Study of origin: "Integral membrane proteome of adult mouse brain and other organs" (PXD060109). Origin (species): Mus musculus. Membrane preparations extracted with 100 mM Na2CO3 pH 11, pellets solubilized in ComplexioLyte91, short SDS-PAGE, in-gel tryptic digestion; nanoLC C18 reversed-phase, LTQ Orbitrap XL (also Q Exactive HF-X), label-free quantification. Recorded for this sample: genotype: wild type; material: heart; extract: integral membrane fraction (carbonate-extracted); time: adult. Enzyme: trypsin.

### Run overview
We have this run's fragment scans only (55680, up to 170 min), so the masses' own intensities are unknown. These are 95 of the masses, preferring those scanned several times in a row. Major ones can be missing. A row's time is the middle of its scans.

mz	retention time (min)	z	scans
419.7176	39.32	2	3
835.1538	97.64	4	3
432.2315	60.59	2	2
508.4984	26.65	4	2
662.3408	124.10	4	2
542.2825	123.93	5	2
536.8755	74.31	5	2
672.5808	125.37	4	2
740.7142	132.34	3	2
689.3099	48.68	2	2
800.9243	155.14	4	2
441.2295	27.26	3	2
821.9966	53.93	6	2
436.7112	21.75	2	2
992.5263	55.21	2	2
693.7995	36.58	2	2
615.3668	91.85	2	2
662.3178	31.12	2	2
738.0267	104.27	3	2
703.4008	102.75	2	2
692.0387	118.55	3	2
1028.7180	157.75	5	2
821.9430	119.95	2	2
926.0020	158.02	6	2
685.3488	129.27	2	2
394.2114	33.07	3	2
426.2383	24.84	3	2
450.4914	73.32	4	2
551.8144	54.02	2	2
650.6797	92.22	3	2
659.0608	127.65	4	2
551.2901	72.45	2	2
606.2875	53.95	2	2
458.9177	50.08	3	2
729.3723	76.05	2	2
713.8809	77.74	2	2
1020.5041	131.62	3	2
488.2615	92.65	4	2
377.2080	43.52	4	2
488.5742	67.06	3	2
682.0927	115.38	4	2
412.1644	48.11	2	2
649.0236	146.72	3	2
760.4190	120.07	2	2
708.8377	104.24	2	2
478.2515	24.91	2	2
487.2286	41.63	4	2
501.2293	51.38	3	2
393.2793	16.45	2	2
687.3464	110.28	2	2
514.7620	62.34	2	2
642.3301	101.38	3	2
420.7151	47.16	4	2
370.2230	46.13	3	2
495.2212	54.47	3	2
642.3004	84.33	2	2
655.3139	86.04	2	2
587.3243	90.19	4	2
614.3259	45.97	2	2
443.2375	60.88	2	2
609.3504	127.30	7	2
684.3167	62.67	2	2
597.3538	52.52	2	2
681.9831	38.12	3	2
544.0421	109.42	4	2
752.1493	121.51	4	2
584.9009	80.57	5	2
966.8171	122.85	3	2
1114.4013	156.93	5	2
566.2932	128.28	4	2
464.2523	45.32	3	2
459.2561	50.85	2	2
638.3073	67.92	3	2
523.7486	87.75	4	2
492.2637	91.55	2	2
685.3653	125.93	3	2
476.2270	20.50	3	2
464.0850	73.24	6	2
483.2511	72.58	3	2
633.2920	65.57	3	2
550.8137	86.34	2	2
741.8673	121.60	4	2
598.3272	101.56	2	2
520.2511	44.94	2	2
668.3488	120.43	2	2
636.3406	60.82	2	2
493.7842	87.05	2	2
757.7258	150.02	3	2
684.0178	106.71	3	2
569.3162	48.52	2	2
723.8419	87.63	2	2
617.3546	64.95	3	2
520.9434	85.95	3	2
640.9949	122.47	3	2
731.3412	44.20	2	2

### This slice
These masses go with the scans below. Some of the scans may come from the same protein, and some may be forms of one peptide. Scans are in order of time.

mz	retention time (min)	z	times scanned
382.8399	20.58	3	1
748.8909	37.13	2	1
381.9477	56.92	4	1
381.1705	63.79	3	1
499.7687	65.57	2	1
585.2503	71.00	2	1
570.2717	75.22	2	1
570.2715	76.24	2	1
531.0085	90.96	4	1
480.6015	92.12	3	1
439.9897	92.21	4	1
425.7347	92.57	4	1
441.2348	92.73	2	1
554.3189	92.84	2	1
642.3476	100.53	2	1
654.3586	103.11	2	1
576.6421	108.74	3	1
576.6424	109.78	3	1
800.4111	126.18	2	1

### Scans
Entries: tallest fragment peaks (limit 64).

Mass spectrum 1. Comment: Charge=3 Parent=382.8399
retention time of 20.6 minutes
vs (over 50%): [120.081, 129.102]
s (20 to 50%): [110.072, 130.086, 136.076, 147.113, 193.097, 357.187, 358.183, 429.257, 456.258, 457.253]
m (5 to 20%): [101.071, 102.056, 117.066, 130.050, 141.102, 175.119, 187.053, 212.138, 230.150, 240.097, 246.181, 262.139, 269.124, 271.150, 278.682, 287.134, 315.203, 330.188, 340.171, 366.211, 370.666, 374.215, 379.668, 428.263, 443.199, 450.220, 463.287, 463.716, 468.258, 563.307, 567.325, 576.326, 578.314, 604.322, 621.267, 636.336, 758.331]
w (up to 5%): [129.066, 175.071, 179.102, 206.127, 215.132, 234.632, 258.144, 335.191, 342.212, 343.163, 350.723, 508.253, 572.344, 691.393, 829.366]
Sequences that fit: {"GYPAHTEEDK": 0.99}
Source protein: Regulator of microtubule dynamics protein 1 (Rmdn1, Q9DCV4)
Peak assignments: Imm-E = 102.056 | Imm-H = 110.072 | y1-H2O = 129.102 | y1-NH3 = 130.086 | Imm-Y = 136.076 | y1 = 147.113 | a2 = 193.097 | y2 = 262.139 | y6-H2O 2+ = 370.666 | y6 2+ = 379.668 | y8 2+ = 463.716 | y5 = 621.267 | y6 = 758.331 | y7 = 829.366

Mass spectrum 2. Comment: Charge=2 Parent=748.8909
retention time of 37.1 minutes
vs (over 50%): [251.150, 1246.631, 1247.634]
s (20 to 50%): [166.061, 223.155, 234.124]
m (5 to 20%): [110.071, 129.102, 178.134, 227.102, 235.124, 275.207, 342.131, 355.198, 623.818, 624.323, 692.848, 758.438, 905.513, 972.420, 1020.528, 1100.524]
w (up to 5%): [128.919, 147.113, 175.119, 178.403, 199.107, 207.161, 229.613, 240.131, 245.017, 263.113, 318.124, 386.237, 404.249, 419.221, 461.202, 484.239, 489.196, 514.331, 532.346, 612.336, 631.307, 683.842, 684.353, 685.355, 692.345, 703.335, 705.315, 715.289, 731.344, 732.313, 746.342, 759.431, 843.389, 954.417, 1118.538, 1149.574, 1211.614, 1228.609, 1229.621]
Sequences that fit: {"LHPEDFPEKEKK": 0.99}
Source protein: NADH dehydrogenase [ubiquinone] 1 subunit C2 (Ndufc2, Q9CQ54)
Peak assignments: Imm-H = 110.071 | y1-H2O = 129.102 | y1 = 147.113 | internal-PE-CO = 199.107 | a2 = 223.155 | internal-PE = 227.102 | b2 = 251.150 | y2 = 275.207 | internal-PED = 342.131 | internal-PEK = 355.198 | y3-H2O = 386.237 | y3 = 404.249 | internal-PEKE = 484.239 | internal-PEDF = 489.196 | y4-H2O = 514.331 | y4 = 532.346 | internal-PEKEK = 612.336 | y10 2+ = 623.818 | y10 2+ isotope = 624.323 | y11-NH3 2+ = 683.842 | y11 2+ = 692.345 | internal-PEDFPE = 715.289 | y6 = 758.438 | y7 = 905.513 | y8 = 1020.528 | y9 = 1149.574 | y10-H2O = 1228.609 | y10-H2O isotope = 1229.621 | y10 = 1246.631 | y10 isotope = 1247.634

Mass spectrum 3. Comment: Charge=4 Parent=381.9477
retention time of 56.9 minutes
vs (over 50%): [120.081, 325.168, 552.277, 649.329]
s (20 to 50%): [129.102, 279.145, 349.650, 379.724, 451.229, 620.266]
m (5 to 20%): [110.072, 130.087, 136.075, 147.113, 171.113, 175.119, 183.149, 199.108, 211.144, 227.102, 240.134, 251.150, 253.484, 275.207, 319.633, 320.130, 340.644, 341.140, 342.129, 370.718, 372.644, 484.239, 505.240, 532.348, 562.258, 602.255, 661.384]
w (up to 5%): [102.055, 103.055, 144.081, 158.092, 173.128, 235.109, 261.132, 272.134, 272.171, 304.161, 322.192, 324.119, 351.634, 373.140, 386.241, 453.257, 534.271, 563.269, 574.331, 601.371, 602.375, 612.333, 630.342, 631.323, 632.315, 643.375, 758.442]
Relative to scan 2, this peptide measures about 27.99 Da heavier. The peaks in common include scan 2's y1, y2, y4 and y6. Moved by the same mass: scan 2's b2 to 279.145.
Sequences that fit: {"(fo)-LHPEDFPEKEKK": 0.85}
Source protein: NADH dehydrogenase [ubiquinone] 1 subunit C2 (Ndufc2, Q9CQ54)
Peak assignments: Imm-E = 102.055 | Imm-H = 110.072 | Imm-F = 120.081 | y1-H2O = 129.102 | y1-NH3 = 130.087 | y1 = 147.113 | a2 = 251.150 | y6 3+ = 253.484 | b2-H2O = 261.132 | y2 = 275.207 | b2 = 279.145 | y5-H2O 2+ = 322.192 | internal-PED-H2O = 324.119 | internal-PED = 342.129 | y6-H2O 2+ = 370.718 | y6 2+ = 379.724 | y3-H2O = 386.241 | y7 2+ = 453.257 | internal-PEKE = 484.239 | b4 = 505.240 | y4 = 532.348 | b5-H2O = 602.255 | internal-PEKEK = 612.333 | b5 = 620.266 | y5-H2O = 643.375 | y5 = 661.384 | y6 = 758.442

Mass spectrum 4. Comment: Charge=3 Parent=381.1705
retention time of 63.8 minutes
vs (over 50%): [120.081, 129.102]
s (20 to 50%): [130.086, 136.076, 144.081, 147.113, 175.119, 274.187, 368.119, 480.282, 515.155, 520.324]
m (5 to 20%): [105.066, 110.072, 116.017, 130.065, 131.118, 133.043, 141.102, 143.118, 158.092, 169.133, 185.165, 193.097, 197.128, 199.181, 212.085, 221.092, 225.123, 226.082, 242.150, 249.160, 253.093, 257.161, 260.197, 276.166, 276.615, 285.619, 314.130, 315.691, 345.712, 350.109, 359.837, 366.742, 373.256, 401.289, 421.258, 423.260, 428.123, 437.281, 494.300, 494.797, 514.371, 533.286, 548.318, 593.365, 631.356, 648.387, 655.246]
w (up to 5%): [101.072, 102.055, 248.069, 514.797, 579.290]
Sequences that fit: {"DHDM(ox)FGYIK": 0.99}
Source protein: NADH dehydrogenase [ubiquinone] 1 subunit C2 (Ndufc2, Q9CQ54)
Peak assignments: Imm-H = 110.072 | Imm-F = 120.081 | y1-H2O = 129.102 | y1-NH3 = 130.086 | Imm-Y = 136.076 | y1 = 147.113 | b2 = 253.093 | y2 = 260.197 | b3-H2O = 350.109 | precursor-CH4SO 3+ = 359.837 | b3 = 368.119 | y3 = 423.260 | y4 = 480.282 | b4 = 515.155 | b6-CH4SO = 655.246

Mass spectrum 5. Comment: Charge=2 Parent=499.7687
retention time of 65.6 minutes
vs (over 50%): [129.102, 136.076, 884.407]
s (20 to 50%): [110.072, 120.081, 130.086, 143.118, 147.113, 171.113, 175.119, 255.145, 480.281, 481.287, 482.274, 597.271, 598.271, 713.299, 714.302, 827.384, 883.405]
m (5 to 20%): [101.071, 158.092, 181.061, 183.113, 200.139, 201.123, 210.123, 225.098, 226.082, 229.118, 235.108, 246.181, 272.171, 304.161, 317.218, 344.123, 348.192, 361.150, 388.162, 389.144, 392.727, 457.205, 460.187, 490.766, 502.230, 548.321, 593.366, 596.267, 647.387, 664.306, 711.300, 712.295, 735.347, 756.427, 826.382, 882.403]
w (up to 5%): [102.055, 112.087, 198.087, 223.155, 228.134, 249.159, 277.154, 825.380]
Sequences that fit: {"QNYLYAVK": 0.99}
Source protein: NADH dehydrogenase [ubiquinone] 1 subunit C2 (Ndufc2, Q9CQ54)
Peak assignments: a1 = 101.071 | y1-H2O = 129.102 | y1-NH3 = 130.086 | Imm-Y = 136.076 | y1 = 147.113 | b2-H2O = 225.098 | b2-NH3 = 226.082 | y2 = 246.181 | y3 = 317.218 | internal-LYA = 348.192 | b3-H2O = 388.162 | b3-NH3 = 389.144 | y4 = 480.281 | precursor-H2O 2+ = 490.766 | b4-NH3 = 502.230 | y5 = 593.366 | b5-H2O = 664.306 | b6-H2O = 735.347 | y6 = 756.427

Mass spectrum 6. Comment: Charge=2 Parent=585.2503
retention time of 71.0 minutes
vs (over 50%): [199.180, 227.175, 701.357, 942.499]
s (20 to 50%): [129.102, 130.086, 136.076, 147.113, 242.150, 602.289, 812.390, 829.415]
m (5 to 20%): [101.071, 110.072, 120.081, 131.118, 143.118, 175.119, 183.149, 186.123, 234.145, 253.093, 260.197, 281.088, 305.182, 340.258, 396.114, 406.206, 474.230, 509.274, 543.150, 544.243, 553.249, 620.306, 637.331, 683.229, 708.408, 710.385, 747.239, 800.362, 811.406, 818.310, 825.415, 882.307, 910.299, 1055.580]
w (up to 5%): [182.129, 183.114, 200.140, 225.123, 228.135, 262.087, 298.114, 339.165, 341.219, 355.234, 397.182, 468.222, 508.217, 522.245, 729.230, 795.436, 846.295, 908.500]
Against scan 4, this peptide measures about 28.00 Da heavier. Recurring here: that scan's y1 and y2. Moved by the same mass: scan 4's b2 to 281.088, b3 to 396.114, b4 to 543.150.
Sequences that fit: {"(fo)-DHDM(ox)FGYIK": 0.85}
Source protein: NADH dehydrogenase [ubiquinone] 1 subunit C2 (Ndufc2, Q9CQ54)
Peak assignments: Imm-H = 110.072 | Imm-F = 120.081 | y1-H2O = 129.102 | y1-NH3 = 130.086 | Imm-Y = 136.076 | y1 = 147.113 | a2 = 253.093 | y2 = 260.197 | b2 = 281.088 | b3 = 396.114 | b4 = 543.150 | precursor-CH4SO 2+ = 553.249 | y6-CH4SO = 710.385 | b6-H2O = 729.230 | b6 = 747.239 | y7-CH4SO = 825.415 | a7 = 882.307 | b7 = 910.299

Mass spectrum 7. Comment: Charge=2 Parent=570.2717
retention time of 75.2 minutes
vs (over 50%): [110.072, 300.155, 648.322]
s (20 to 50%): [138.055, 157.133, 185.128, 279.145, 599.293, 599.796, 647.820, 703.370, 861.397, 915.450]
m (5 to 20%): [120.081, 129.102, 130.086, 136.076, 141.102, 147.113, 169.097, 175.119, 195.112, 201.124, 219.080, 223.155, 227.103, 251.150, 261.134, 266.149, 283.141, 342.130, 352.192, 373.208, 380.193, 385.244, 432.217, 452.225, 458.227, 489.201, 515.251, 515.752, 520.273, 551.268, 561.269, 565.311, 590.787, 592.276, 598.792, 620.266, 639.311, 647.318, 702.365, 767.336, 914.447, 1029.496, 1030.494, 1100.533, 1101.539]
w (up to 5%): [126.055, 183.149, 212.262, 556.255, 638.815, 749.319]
Relative to scan 3, this peptide measures about 385.23 Da lighter. Shared peaks include scan 3's b2, b5 and y1. Moved by the same mass: scan 3's y6 to 373.208 (y3 here).
Sequences that fit: {"(fo)-LHPEDFPEK": 0.80}
Source protein: NADH dehydrogenase [ubiquinone] 1 subunit C2 (Ndufc2, Q9CQ54), if the peptide is right
Peak assignments: Imm-H = 110.072 | Imm-F = 120.081 | y1-H2O = 129.102 | y1-NH3 = 130.086 | y1 = 147.113 | a2 = 251.150 | b2-H2O = 261.134 | b2 = 279.145 | internal-PED = 342.130 | y3 = 373.208 | internal-PEDF = 489.201 | y4 = 520.273 | precursor-H2O 2+ = 561.269 | a5 = 592.276 | b5 = 620.266 | b6-H2O = 749.319 | b6 = 767.336 | y7 = 861.397

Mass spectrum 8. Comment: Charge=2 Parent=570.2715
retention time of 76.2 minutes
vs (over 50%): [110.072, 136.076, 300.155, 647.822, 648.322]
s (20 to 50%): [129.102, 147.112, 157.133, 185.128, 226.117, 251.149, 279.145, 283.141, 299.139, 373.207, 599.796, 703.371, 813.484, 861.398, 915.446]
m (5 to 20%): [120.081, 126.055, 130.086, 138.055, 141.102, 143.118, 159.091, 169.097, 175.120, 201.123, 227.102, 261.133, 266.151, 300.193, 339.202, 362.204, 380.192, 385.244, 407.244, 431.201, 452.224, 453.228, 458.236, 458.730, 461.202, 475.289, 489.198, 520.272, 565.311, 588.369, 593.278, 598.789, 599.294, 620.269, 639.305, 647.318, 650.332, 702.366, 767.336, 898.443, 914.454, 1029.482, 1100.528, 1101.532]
Against scan 3, the neutral mass is about 385.23 Da lighter. Recurring here: that scan's b2, b5 and y1. Shifted by that mass: that scan's y6 to 373.207 (y3 here).
Sequences that fit: {"(fo)-LHPEDFPEK": 0.80}
Source protein: NADH dehydrogenase [ubiquinone] 1 subunit C2 (Ndufc2, Q9CQ54), if the peptide is right
Peak assignments: Imm-H = 110.072 | Imm-F = 120.081 | y1-H2O = 129.102 | y1-NH3 = 130.086 | y1 = 147.112 | a2 = 251.149 | b2-H2O = 261.133 | b2 = 279.145 | y3 = 373.207 | y7 2+ = 431.201 | internal-PEDF = 489.198 | y4 = 520.272 | b5 = 620.269 | b6 = 767.336 | y7 = 861.398

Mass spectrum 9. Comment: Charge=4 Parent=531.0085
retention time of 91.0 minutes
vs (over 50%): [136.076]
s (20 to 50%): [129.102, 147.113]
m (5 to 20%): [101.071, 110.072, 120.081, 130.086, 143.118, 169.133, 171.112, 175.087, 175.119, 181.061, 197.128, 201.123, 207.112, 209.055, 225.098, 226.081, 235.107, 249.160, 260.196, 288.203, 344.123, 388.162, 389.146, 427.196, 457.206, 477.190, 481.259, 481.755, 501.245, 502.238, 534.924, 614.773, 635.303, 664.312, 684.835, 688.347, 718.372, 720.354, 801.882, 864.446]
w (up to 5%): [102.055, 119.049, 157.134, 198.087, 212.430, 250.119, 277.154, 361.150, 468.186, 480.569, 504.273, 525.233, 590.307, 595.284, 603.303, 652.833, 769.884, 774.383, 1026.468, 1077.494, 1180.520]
Sequences that fit: {"QNYLYAVKDHDM(ox)FGYIK": 0.99}
Source protein: NADH dehydrogenase [ubiquinone] 1 subunit C2 (Ndufc2, Q9CQ54)
Peak assignments: a1 = 101.071 | Imm-H = 110.072 | Imm-F = 120.081 | y1-H2O = 129.102 | y1-NH3 = 130.086 | Imm-Y = 136.076 | internal-AV-CO = 143.118 | y1 = 147.113 | internal-AV = 171.112 | internal-YA-CO = 207.112 | b2-H2O = 225.098 | b2-NH3 = 226.081 | internal-YA = 235.107 | internal-YL-CO = 249.160 | y2 = 260.196 | internal-YL = 277.154 | b3-H2O = 388.162 | b3-NH3 = 389.146 | y12 3+ = 480.569 | b8-H2O 2+ = 481.755 | b4-H2O = 501.245 | y13 3+ = 534.924 | y10-CH4SO 2+ = 603.303 | y10 2+ = 635.303 | y11-CH4SO 2+ = 652.833 | b5-H2O = 664.312 | y11 2+ = 684.835 | y12-CH4SO 2+ = 688.347 | y12 2+ = 720.354 | y13-CH4SO 2+ = 769.884 | y6 = 774.383 | y13 2+ = 801.882 | y8 = 1026.468 | y9-CH4SO = 1077.494

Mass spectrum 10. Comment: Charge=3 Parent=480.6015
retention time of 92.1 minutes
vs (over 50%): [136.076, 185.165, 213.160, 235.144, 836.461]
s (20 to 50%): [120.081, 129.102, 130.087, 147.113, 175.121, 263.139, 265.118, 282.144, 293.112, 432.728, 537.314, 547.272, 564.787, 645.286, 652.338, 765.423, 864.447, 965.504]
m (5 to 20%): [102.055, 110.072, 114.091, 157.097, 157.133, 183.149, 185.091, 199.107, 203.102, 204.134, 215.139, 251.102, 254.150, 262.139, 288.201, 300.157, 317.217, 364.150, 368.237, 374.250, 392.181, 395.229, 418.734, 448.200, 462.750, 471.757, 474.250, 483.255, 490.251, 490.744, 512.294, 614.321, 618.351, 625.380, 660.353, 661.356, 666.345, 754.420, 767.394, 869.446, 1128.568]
Sequences that fit: {"VLVYEALDYAKR": 0.99}
Source protein: Regulator of microtubule dynamics protein 1 (Rmdn1, Q9DCV4)
Peak assignments: Imm-E = 102.055 | Imm-Y = 136.076 | y1 = 175.121 | a2 = 185.165 | b2 = 213.160 | internal-VY-CO = 235.144 | internal-VY = 263.139 | internal-YE-CO = 265.118 | internal-YE = 293.112 | internal-ALD = 300.157 | internal-YEA = 364.150 | y3 = 374.250 | internal-VYE = 392.181 | y7 2+ = 418.734 | y8-H2O 2+ = 474.250 | y8 2+ = 483.255 | y4 = 537.314 | y9 2+ = 564.787 | y10 2+ = 614.321 | y5 = 652.338 | y6 = 765.423 | y7 = 836.461 | y8 = 965.504 | y9 = 1128.568

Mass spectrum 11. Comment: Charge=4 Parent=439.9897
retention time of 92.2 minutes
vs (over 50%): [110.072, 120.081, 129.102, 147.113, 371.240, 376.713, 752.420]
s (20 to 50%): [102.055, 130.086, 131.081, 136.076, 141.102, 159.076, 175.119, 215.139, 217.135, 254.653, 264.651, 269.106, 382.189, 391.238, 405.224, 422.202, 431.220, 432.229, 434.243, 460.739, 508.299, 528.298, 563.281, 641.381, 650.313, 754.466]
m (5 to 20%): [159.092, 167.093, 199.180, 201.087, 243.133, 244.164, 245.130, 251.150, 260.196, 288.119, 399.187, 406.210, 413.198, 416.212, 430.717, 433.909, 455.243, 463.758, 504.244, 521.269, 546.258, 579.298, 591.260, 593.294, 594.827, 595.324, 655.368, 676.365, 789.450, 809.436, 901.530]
Sequences that fit: {"K(cam)TYAEILEPFHPVR": 0.40, "(cam)-KTYAEILEPFHPVR": 0.25}
Too few site-determining ions to place the modification firmly.
Source protein: NADH dehydrogenase [ubiquinone] 1 subunit C2 (Ndufc2, Q9CQ54), if the peptide is right
Peak assignments (best match): Imm-E = 102.055 | Imm-H = 110.072 | Imm-F = 120.081 | Imm-Y = 136.076 | y1 = 175.119 | y4 2+ = 254.653 | y3 = 371.240 | y6 2+ = 376.713 | internal-PFH = 382.189 | b3-H2O = 432.229 | b4-NH3 = 504.244 | y4 = 508.299 | b4 = 521.269 | b5 = 650.313 | y5 = 655.368 | y6 = 752.420

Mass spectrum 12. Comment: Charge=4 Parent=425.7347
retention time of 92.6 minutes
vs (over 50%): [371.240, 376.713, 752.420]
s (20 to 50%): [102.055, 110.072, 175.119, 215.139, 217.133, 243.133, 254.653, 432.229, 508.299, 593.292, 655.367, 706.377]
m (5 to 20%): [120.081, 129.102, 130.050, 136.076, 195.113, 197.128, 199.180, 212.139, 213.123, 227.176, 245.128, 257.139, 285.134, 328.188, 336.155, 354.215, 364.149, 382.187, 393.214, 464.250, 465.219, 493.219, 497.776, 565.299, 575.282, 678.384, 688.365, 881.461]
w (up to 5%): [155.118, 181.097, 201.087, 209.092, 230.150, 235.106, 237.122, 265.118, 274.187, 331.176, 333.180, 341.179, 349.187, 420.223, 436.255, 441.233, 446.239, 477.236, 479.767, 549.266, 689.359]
Sequences that fit: {"KTYAEILEPFHPVR": 0.99}
Source protein: NADH dehydrogenase [ubiquinone] 1 subunit C2 (Ndufc2, Q9CQ54)
Peak assignments: Imm-E = 102.055 | Imm-H = 110.072 | Imm-F = 120.081 | Imm-Y = 136.076 | y1 = 175.119 | internal-PV = 197.128 | internal-IL-CO = 199.180 | internal-AE = 201.087 | b2-H2O = 212.139 | b2-NH3 = 213.123 | internal-EI-CO = 215.139 | internal-PF-CO = 217.133 | internal-IL = 227.176 | b2 = 230.150 | internal-YA = 235.106 | internal-TY-CO = 237.122 | internal-EI = 243.133 | internal-PF = 245.128 | y4 2+ = 254.653 | internal-FH-CO = 257.139 | internal-TY = 265.118 | y2 = 274.187 | internal-FH = 285.134 | y5 2+ = 328.188 | internal-TYA = 336.155 | y3-NH3 = 354.215 | internal-YAE = 364.149 | y3 = 371.240 | y6 2+ = 376.713 | internal-PFH = 382.187 | b3 = 393.214 | y7-H2O 2+ = 432.229 | a4 = 436.255 | y7 2+ = 441.233 | b4-H2O = 446.239 | b4 = 464.250 | internal-YAEI = 477.236 | y8 2+ = 497.776 | y4 = 508.299 | a5 = 565.299 | b5-H2O = 575.282 | b5 = 593.292 | y5 = 655.367 | a6 = 678.384 | b6-H2O = 688.365 | b6 = 706.377 | y6 = 752.420 | y7 = 881.461

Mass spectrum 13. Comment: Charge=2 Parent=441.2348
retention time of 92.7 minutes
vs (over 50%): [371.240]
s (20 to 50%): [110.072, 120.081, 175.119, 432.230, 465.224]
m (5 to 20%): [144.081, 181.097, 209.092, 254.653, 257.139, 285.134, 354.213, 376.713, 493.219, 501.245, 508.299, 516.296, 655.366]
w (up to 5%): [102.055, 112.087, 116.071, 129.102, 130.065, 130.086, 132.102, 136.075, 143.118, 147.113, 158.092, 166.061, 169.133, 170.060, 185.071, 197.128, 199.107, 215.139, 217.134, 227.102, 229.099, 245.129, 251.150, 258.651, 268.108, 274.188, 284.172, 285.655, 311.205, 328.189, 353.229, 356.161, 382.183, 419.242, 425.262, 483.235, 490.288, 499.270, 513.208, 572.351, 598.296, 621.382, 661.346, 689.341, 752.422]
Against scan 12, this peptide measures about 818.45 Da lighter. Recurring here: scan 12's y2, y3, y4, y4 2+, y5, y5 2+, y6 and y6 2+.
Sequences that fit: {"EPFHPVR": 0.99}
Source protein: NADH dehydrogenase [ubiquinone] 1 subunit C2 (Ndufc2, Q9CQ54)
Peak assignments: a1 = 102.055 | Imm-H = 110.072 | Imm-R-NH3 = 112.087 | Imm-F = 120.081 | y1-NH3 = 158.092 | internal-PV-CO = 169.133 | y1 = 175.119 | internal-PV = 197.128 | a2 = 199.107 | b2-H2O = 209.092 | internal-PF-CO = 217.134 | b2 = 227.102 | internal-PF = 245.129 | y4 2+ = 254.653 | internal-FH-CO = 257.139 | y2 = 274.188 | internal-FH = 285.134 | y5 2+ = 328.189 | y3-H2O = 353.229 | y3-NH3 = 354.213 | b3-H2O = 356.161 | y3 = 371.240 | y6 2+ = 376.713 | precursor-H2O 2+ = 432.230 | y4-H2O = 490.288 | b4-H2O = 493.219 | y4 = 508.299 | y5 = 655.366 | b6-H2O = 689.341 | y6 = 752.422

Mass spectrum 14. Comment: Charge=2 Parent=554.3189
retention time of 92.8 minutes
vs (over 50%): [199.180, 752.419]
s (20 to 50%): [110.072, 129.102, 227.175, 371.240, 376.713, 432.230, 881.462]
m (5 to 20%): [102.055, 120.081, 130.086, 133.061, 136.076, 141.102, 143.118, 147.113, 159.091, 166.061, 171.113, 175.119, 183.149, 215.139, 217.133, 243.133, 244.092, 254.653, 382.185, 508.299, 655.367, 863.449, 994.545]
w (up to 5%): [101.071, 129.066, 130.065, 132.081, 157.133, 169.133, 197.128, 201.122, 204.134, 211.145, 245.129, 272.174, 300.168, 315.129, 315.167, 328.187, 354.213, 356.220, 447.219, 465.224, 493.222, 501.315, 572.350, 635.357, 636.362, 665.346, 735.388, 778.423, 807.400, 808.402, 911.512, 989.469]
Compared with scan 13, the neutral mass is about 226.17 Da heavier. The peaks in common include that scan's y1, y3, y4, y4 2+, y5, y5 2+, y6 and y6 2+.
Sequences that fit: {"ILEPFHPVR": 0.99}
Source protein: NADH dehydrogenase [ubiquinone] 1 subunit C2 (Ndufc2, Q9CQ54)
Peak assignments: Imm-E = 102.055 | Imm-H = 110.072 | Imm-F = 120.081 | internal-PV-CO = 169.133 | y1 = 175.119 | internal-PV = 197.128 | a2 = 199.180 | internal-LE-CO = 215.139 | internal-PF-CO = 217.133 | b2 = 227.175 | internal-LE = 243.133 | internal-PF = 245.129 | y4 2+ = 254.653 | y5 2+ = 328.187 | y3-NH3 = 354.213 | b3 = 356.220 | y3 = 371.240 | y6 2+ = 376.713 | internal-PFH = 382.185 | y7-H2O 2+ = 432.230 | y4 = 508.299 | y5 = 655.367 | y6-NH3 = 735.388 | y6 = 752.419 | y7-H2O = 863.449 | y7 = 881.462 | y8 = 994.545

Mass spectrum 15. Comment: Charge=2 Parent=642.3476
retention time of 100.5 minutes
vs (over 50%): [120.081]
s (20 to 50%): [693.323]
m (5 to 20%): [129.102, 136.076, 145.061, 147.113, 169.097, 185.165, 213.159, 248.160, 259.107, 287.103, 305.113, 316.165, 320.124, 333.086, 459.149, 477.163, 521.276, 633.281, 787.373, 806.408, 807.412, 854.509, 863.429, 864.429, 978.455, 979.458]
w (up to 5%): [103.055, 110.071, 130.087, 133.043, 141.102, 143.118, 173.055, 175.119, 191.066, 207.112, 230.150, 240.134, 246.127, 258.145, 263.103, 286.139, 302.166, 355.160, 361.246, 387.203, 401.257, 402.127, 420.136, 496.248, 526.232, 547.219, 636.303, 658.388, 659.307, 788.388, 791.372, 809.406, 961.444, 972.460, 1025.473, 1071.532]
Relative to scan 10, this peptide measures about 156.10 Da lighter. Recurring here: that scan's b2. Moved by the same mass: that scan's y5 to 496.248 (y4 here), y8 to 809.406 (y7 here), y9 to 972.460 (y8 here).
Sequences that fit: {"VLVYEALDYAK": 0.90}
Source protein: Regulator of microtubule dynamics protein 1 (Rmdn1, Q9DCV4)
Peak assignments: y1-H2O = 129.102 | y1-NH3 = 130.087 | Imm-Y = 136.076 | y1 = 147.113 | a2 = 185.165 | b2 = 213.159 | y4 = 496.248 | y7 = 809.406 | y8 = 972.460 | y9 = 1071.532

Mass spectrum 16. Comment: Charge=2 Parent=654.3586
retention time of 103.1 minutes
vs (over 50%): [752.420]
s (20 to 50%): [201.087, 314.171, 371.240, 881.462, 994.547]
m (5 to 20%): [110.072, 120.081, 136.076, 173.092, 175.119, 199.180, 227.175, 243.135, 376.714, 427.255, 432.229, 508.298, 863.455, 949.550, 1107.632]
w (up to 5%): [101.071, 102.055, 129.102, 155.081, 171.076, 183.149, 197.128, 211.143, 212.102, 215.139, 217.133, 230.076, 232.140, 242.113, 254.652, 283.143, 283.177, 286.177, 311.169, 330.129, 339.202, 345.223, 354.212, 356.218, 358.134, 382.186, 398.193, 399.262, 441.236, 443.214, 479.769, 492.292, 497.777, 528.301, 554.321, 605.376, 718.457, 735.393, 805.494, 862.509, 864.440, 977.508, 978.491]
Relative to scan 14, the neutral mass is about 200.08 Da heavier. The peaks in common include scan 14's y1, y3, y4, y6, y6 2+, y7 and y8. Shifted by that mass: that scan's b2 to 427.255 (b4 here).
Sequences that fit: {"AEILEPFHPVR": 0.99}
Source protein: NADH dehydrogenase [ubiquinone] 1 subunit C2 (Ndufc2, Q9CQ54)
Peak assignments: Imm-E = 102.055 | Imm-H = 110.072 | Imm-F = 120.081 | a2 = 173.092 | y1 = 175.119 | internal-PV = 197.128 | internal-IL-CO = 199.180 | b2 = 201.087 | internal-EI-CO = 215.139 | internal-IL = 227.175 | internal-EI = 243.135 | a3 = 286.177 | b3 = 314.171 | y3-NH3 = 354.212 | internal-EIL = 356.218 | y3 = 371.240 | y6 2+ = 376.714 | internal-PFH = 382.186 | a4 = 399.262 | b4 = 427.255 | y7-H2O 2+ = 432.229 | y7 2+ = 441.236 | y8 2+ = 497.777 | y4 = 508.298 | y9 2+ = 554.321 | y6-NH3 = 735.393 | y6 = 752.420 | y7-H2O = 863.455 | y7-NH3 = 864.440 | y7 = 881.462 | y8 = 994.547 | y9 = 1107.632

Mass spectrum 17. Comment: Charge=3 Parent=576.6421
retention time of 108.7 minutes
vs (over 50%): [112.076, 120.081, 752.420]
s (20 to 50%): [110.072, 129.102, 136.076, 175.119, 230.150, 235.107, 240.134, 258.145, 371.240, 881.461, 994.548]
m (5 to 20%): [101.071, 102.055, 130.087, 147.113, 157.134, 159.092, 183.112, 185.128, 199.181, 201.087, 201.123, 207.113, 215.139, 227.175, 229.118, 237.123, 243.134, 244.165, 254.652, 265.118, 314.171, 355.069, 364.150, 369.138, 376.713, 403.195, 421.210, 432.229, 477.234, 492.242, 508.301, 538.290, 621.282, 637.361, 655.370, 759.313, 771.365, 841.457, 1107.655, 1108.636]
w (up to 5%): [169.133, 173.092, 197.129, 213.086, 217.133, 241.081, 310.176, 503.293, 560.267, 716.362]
Relative to scan 12, the neutral mass is about 27.99 Da heavier. Shared peaks include scan 12's y1, y3, y4, y4 2+, y5, y6, y6 2+ and y7. Moved by the same mass: that scan's b2 to 258.145, b3 to 421.210, b4 to 492.242, b5 to 621.282.
Sequences that fit: {"KT(fo)YAEILEPFHPVR": 0.65, "K(fo)TYAEILEPFHPVR": 0.20, "(fo)-KTYAEILEPFHPVR": 0.05}
Too few site-determining ions to place the modification firmly.
Source protein: NADH dehydrogenase [ubiquinone] 1 subunit C2 (Ndufc2, Q9CQ54)
Peak assignments (best match): Imm-E = 102.055 | Imm-H = 110.072 | Imm-F = 120.081 | Imm-Y = 136.076 | internal-PV-CO = 169.133 | internal-AE-CO = 173.092 | y1 = 175.119 | internal-PV = 197.129 | internal-IL-CO = 199.181 | internal-AE = 201.087 | internal-YA-CO = 207.113 | internal-EI-CO = 215.139 | internal-IL = 227.175 | a2 = 230.150 | internal-YA = 235.107 | b2-H2O = 240.134 | internal-EI = 243.134 | y4 2+ = 254.652 | b2 = 258.145 | internal-AEI = 314.171 | internal-T(fo)YA = 364.150 | y3 = 371.240 | y6 2+ = 376.713 | b3-H2O = 403.195 | b3 = 421.210 | y7-H2O 2+ = 432.229 | internal-YAEI = 477.234 | b4 = 492.242 | y4 = 508.301 | b5 = 621.282 | y5 = 655.370 | b6-H2O = 716.362 | y6 = 752.420 | y7 = 881.461 | y8 = 994.548

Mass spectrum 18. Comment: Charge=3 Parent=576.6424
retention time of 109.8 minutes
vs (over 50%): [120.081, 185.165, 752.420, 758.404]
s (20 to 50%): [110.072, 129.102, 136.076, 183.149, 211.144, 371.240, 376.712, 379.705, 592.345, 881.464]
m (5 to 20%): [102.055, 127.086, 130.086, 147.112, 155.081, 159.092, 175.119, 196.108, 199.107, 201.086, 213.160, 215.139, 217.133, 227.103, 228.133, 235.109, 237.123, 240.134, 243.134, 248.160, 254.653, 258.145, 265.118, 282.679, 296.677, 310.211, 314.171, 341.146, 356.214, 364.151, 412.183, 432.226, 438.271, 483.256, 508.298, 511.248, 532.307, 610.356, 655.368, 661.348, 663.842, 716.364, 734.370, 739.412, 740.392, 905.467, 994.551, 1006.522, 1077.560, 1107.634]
Relative to scan 12, the neutral mass is about 28.00 Da heavier. The peaks in common include scan 12's y1, y3, y4, y4 2+, y5, y6, y6 2+ and y7. Shifted by that mass: scan 12's b2 to 258.145, b6 to 734.370.
Sequences that fit: {"KT(fo)YAEILEPFHPVR": 0.85}
Source protein: NADH dehydrogenase [ubiquinone] 1 subunit C2 (Ndufc2, Q9CQ54)
Peak assignments: Imm-E = 102.055 | Imm-H = 110.072 | Imm-F = 120.081 | Imm-Y = 136.076 | y1 = 175.119 | internal-EP-CO = 199.107 | internal-AE = 201.086 | internal-EI-CO = 215.139 | internal-EP = 227.103 | internal-YA = 235.109 | b2-H2O = 240.134 | internal-EI = 243.134 | y4 2+ = 254.653 | b2 = 258.145 | internal-AEI = 314.171 | internal-T(fo)YA = 364.151 | y3 = 371.240 | y6 2+ = 376.712 | y7-H2O 2+ = 432.226 | y4 = 508.298 | y5 = 655.368 | b6-H2O = 716.364 | b6 = 734.370 | y6 = 752.420 | y7 = 881.464 | y8 = 994.551 | y9 = 1107.634

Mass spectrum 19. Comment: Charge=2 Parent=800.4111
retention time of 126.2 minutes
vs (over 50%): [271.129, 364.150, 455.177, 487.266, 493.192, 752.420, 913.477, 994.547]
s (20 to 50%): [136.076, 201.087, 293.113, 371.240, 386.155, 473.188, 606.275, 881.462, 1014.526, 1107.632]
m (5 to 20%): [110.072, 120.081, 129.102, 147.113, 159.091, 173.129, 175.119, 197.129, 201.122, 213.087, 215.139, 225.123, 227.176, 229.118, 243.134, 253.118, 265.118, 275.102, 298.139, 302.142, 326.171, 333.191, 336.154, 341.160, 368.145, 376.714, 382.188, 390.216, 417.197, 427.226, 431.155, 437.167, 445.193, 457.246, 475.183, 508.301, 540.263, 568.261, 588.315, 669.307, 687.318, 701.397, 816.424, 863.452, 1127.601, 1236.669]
Compared with scan 18, the neutral mass is about 128.10 Da lighter. The peaks in common include scan 18's y1, y3, y4, y6, y6 2+, y7, y8 and y9. Moved by the same mass: that scan's b6 to 606.275 (b5 here).
Sequences that fit: {"(fo)-TYAEILEPFHPVR": 0.80, "T(fo)YAEILEPFHPVR": 0.10}
Too few site-determining ions to place the modification firmly.
Source protein: NADH dehydrogenase [ubiquinone] 1 subunit C2 (Ndufc2, Q9CQ54)
Peak assignments (best match): Imm-H = 110.072 | Imm-F = 120.081 | Imm-Y = 136.076 | y1 = 175.119 | internal-PV = 197.129 | internal-AE = 201.087 | internal-EI-CO = 215.139 | internal-EI-H2O = 225.123 | internal-IL = 227.176 | internal-EI = 243.134 | a2 = 265.118 | b2-H2O = 275.102 | b2 = 293.113 | a3 = 336.154 | b3 = 364.150 | y3 = 371.240 | y6 2+ = 376.714 | internal-PFH = 382.188 | b4-H2O = 475.183 | b4 = 493.192 | y4 = 508.301 | b5 = 606.275 | y6 = 752.420 | y7-H2O = 863.452 | y7 = 881.462 | y8 = 994.547 | y9 = 1107.632 | y10 = 1236.669

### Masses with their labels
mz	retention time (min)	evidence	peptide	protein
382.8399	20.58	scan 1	GYPAHTEEDK	Rmdn1
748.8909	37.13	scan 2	LHPEDFPEKEKK	Ndufc2
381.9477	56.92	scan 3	(fo)-LHPEDFPEKEKK	Ndufc2
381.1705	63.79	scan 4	DHDM(ox)FGYIK	Ndufc2
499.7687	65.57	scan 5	QNYLYAVK	Ndufc2
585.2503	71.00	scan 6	(fo)-DHDM(ox)FGYIK	Ndufc2
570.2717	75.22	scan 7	(fo)-LHPEDFPEK (uncertain)	Ndufc2, if the peptide is right
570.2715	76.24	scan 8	(fo)-LHPEDFPEK (uncertain)	Ndufc2, if the peptide is right
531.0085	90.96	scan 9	QNYLYAVKDHDM(ox)FGYIK	Ndufc2
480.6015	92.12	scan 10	VLVYEALDYAKR	Rmdn1
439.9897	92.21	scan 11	K(cam)TYAEILEPFHPVR (only a guess)	Ndufc2, if the peptide is right
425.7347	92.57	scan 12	KTYAEILEPFHPVR	Ndufc2
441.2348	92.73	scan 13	EPFHPVR	Ndufc2
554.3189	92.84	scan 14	ILEPFHPVR	Ndufc2
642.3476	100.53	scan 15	VLVYEALDYAK	Rmdn1
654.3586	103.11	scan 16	AEILEPFHPVR	Ndufc2
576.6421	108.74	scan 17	KT(fo)YAEILEPFHPVR (site uncertain)	Ndufc2
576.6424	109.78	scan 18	KT(fo)YAEILEPFHPVR	Ndufc2
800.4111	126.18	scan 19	(fo)-TYAEILEPFHPVR (site uncertain)	Ndufc2

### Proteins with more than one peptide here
- Scans 1, 10 and 15: 3 peptides of Regulator of microtubule dynamics protein 1 (Rmdn1, Q9DCV4). These scans cover residues 136-147 and 283-292 of its 305 residues.
- Scans 2, 3, 4, 5, 6, 9, 12, 13, 14, 16, 17, 18 and 19: 9 peptides of NADH dehydrogenase [ubiquinone] 1 subunit C2 (Ndufc2, Q9CQ54). These scans cover residues 79-120 of its 120 residues. Scans 7, 8 and 11 may belong here too.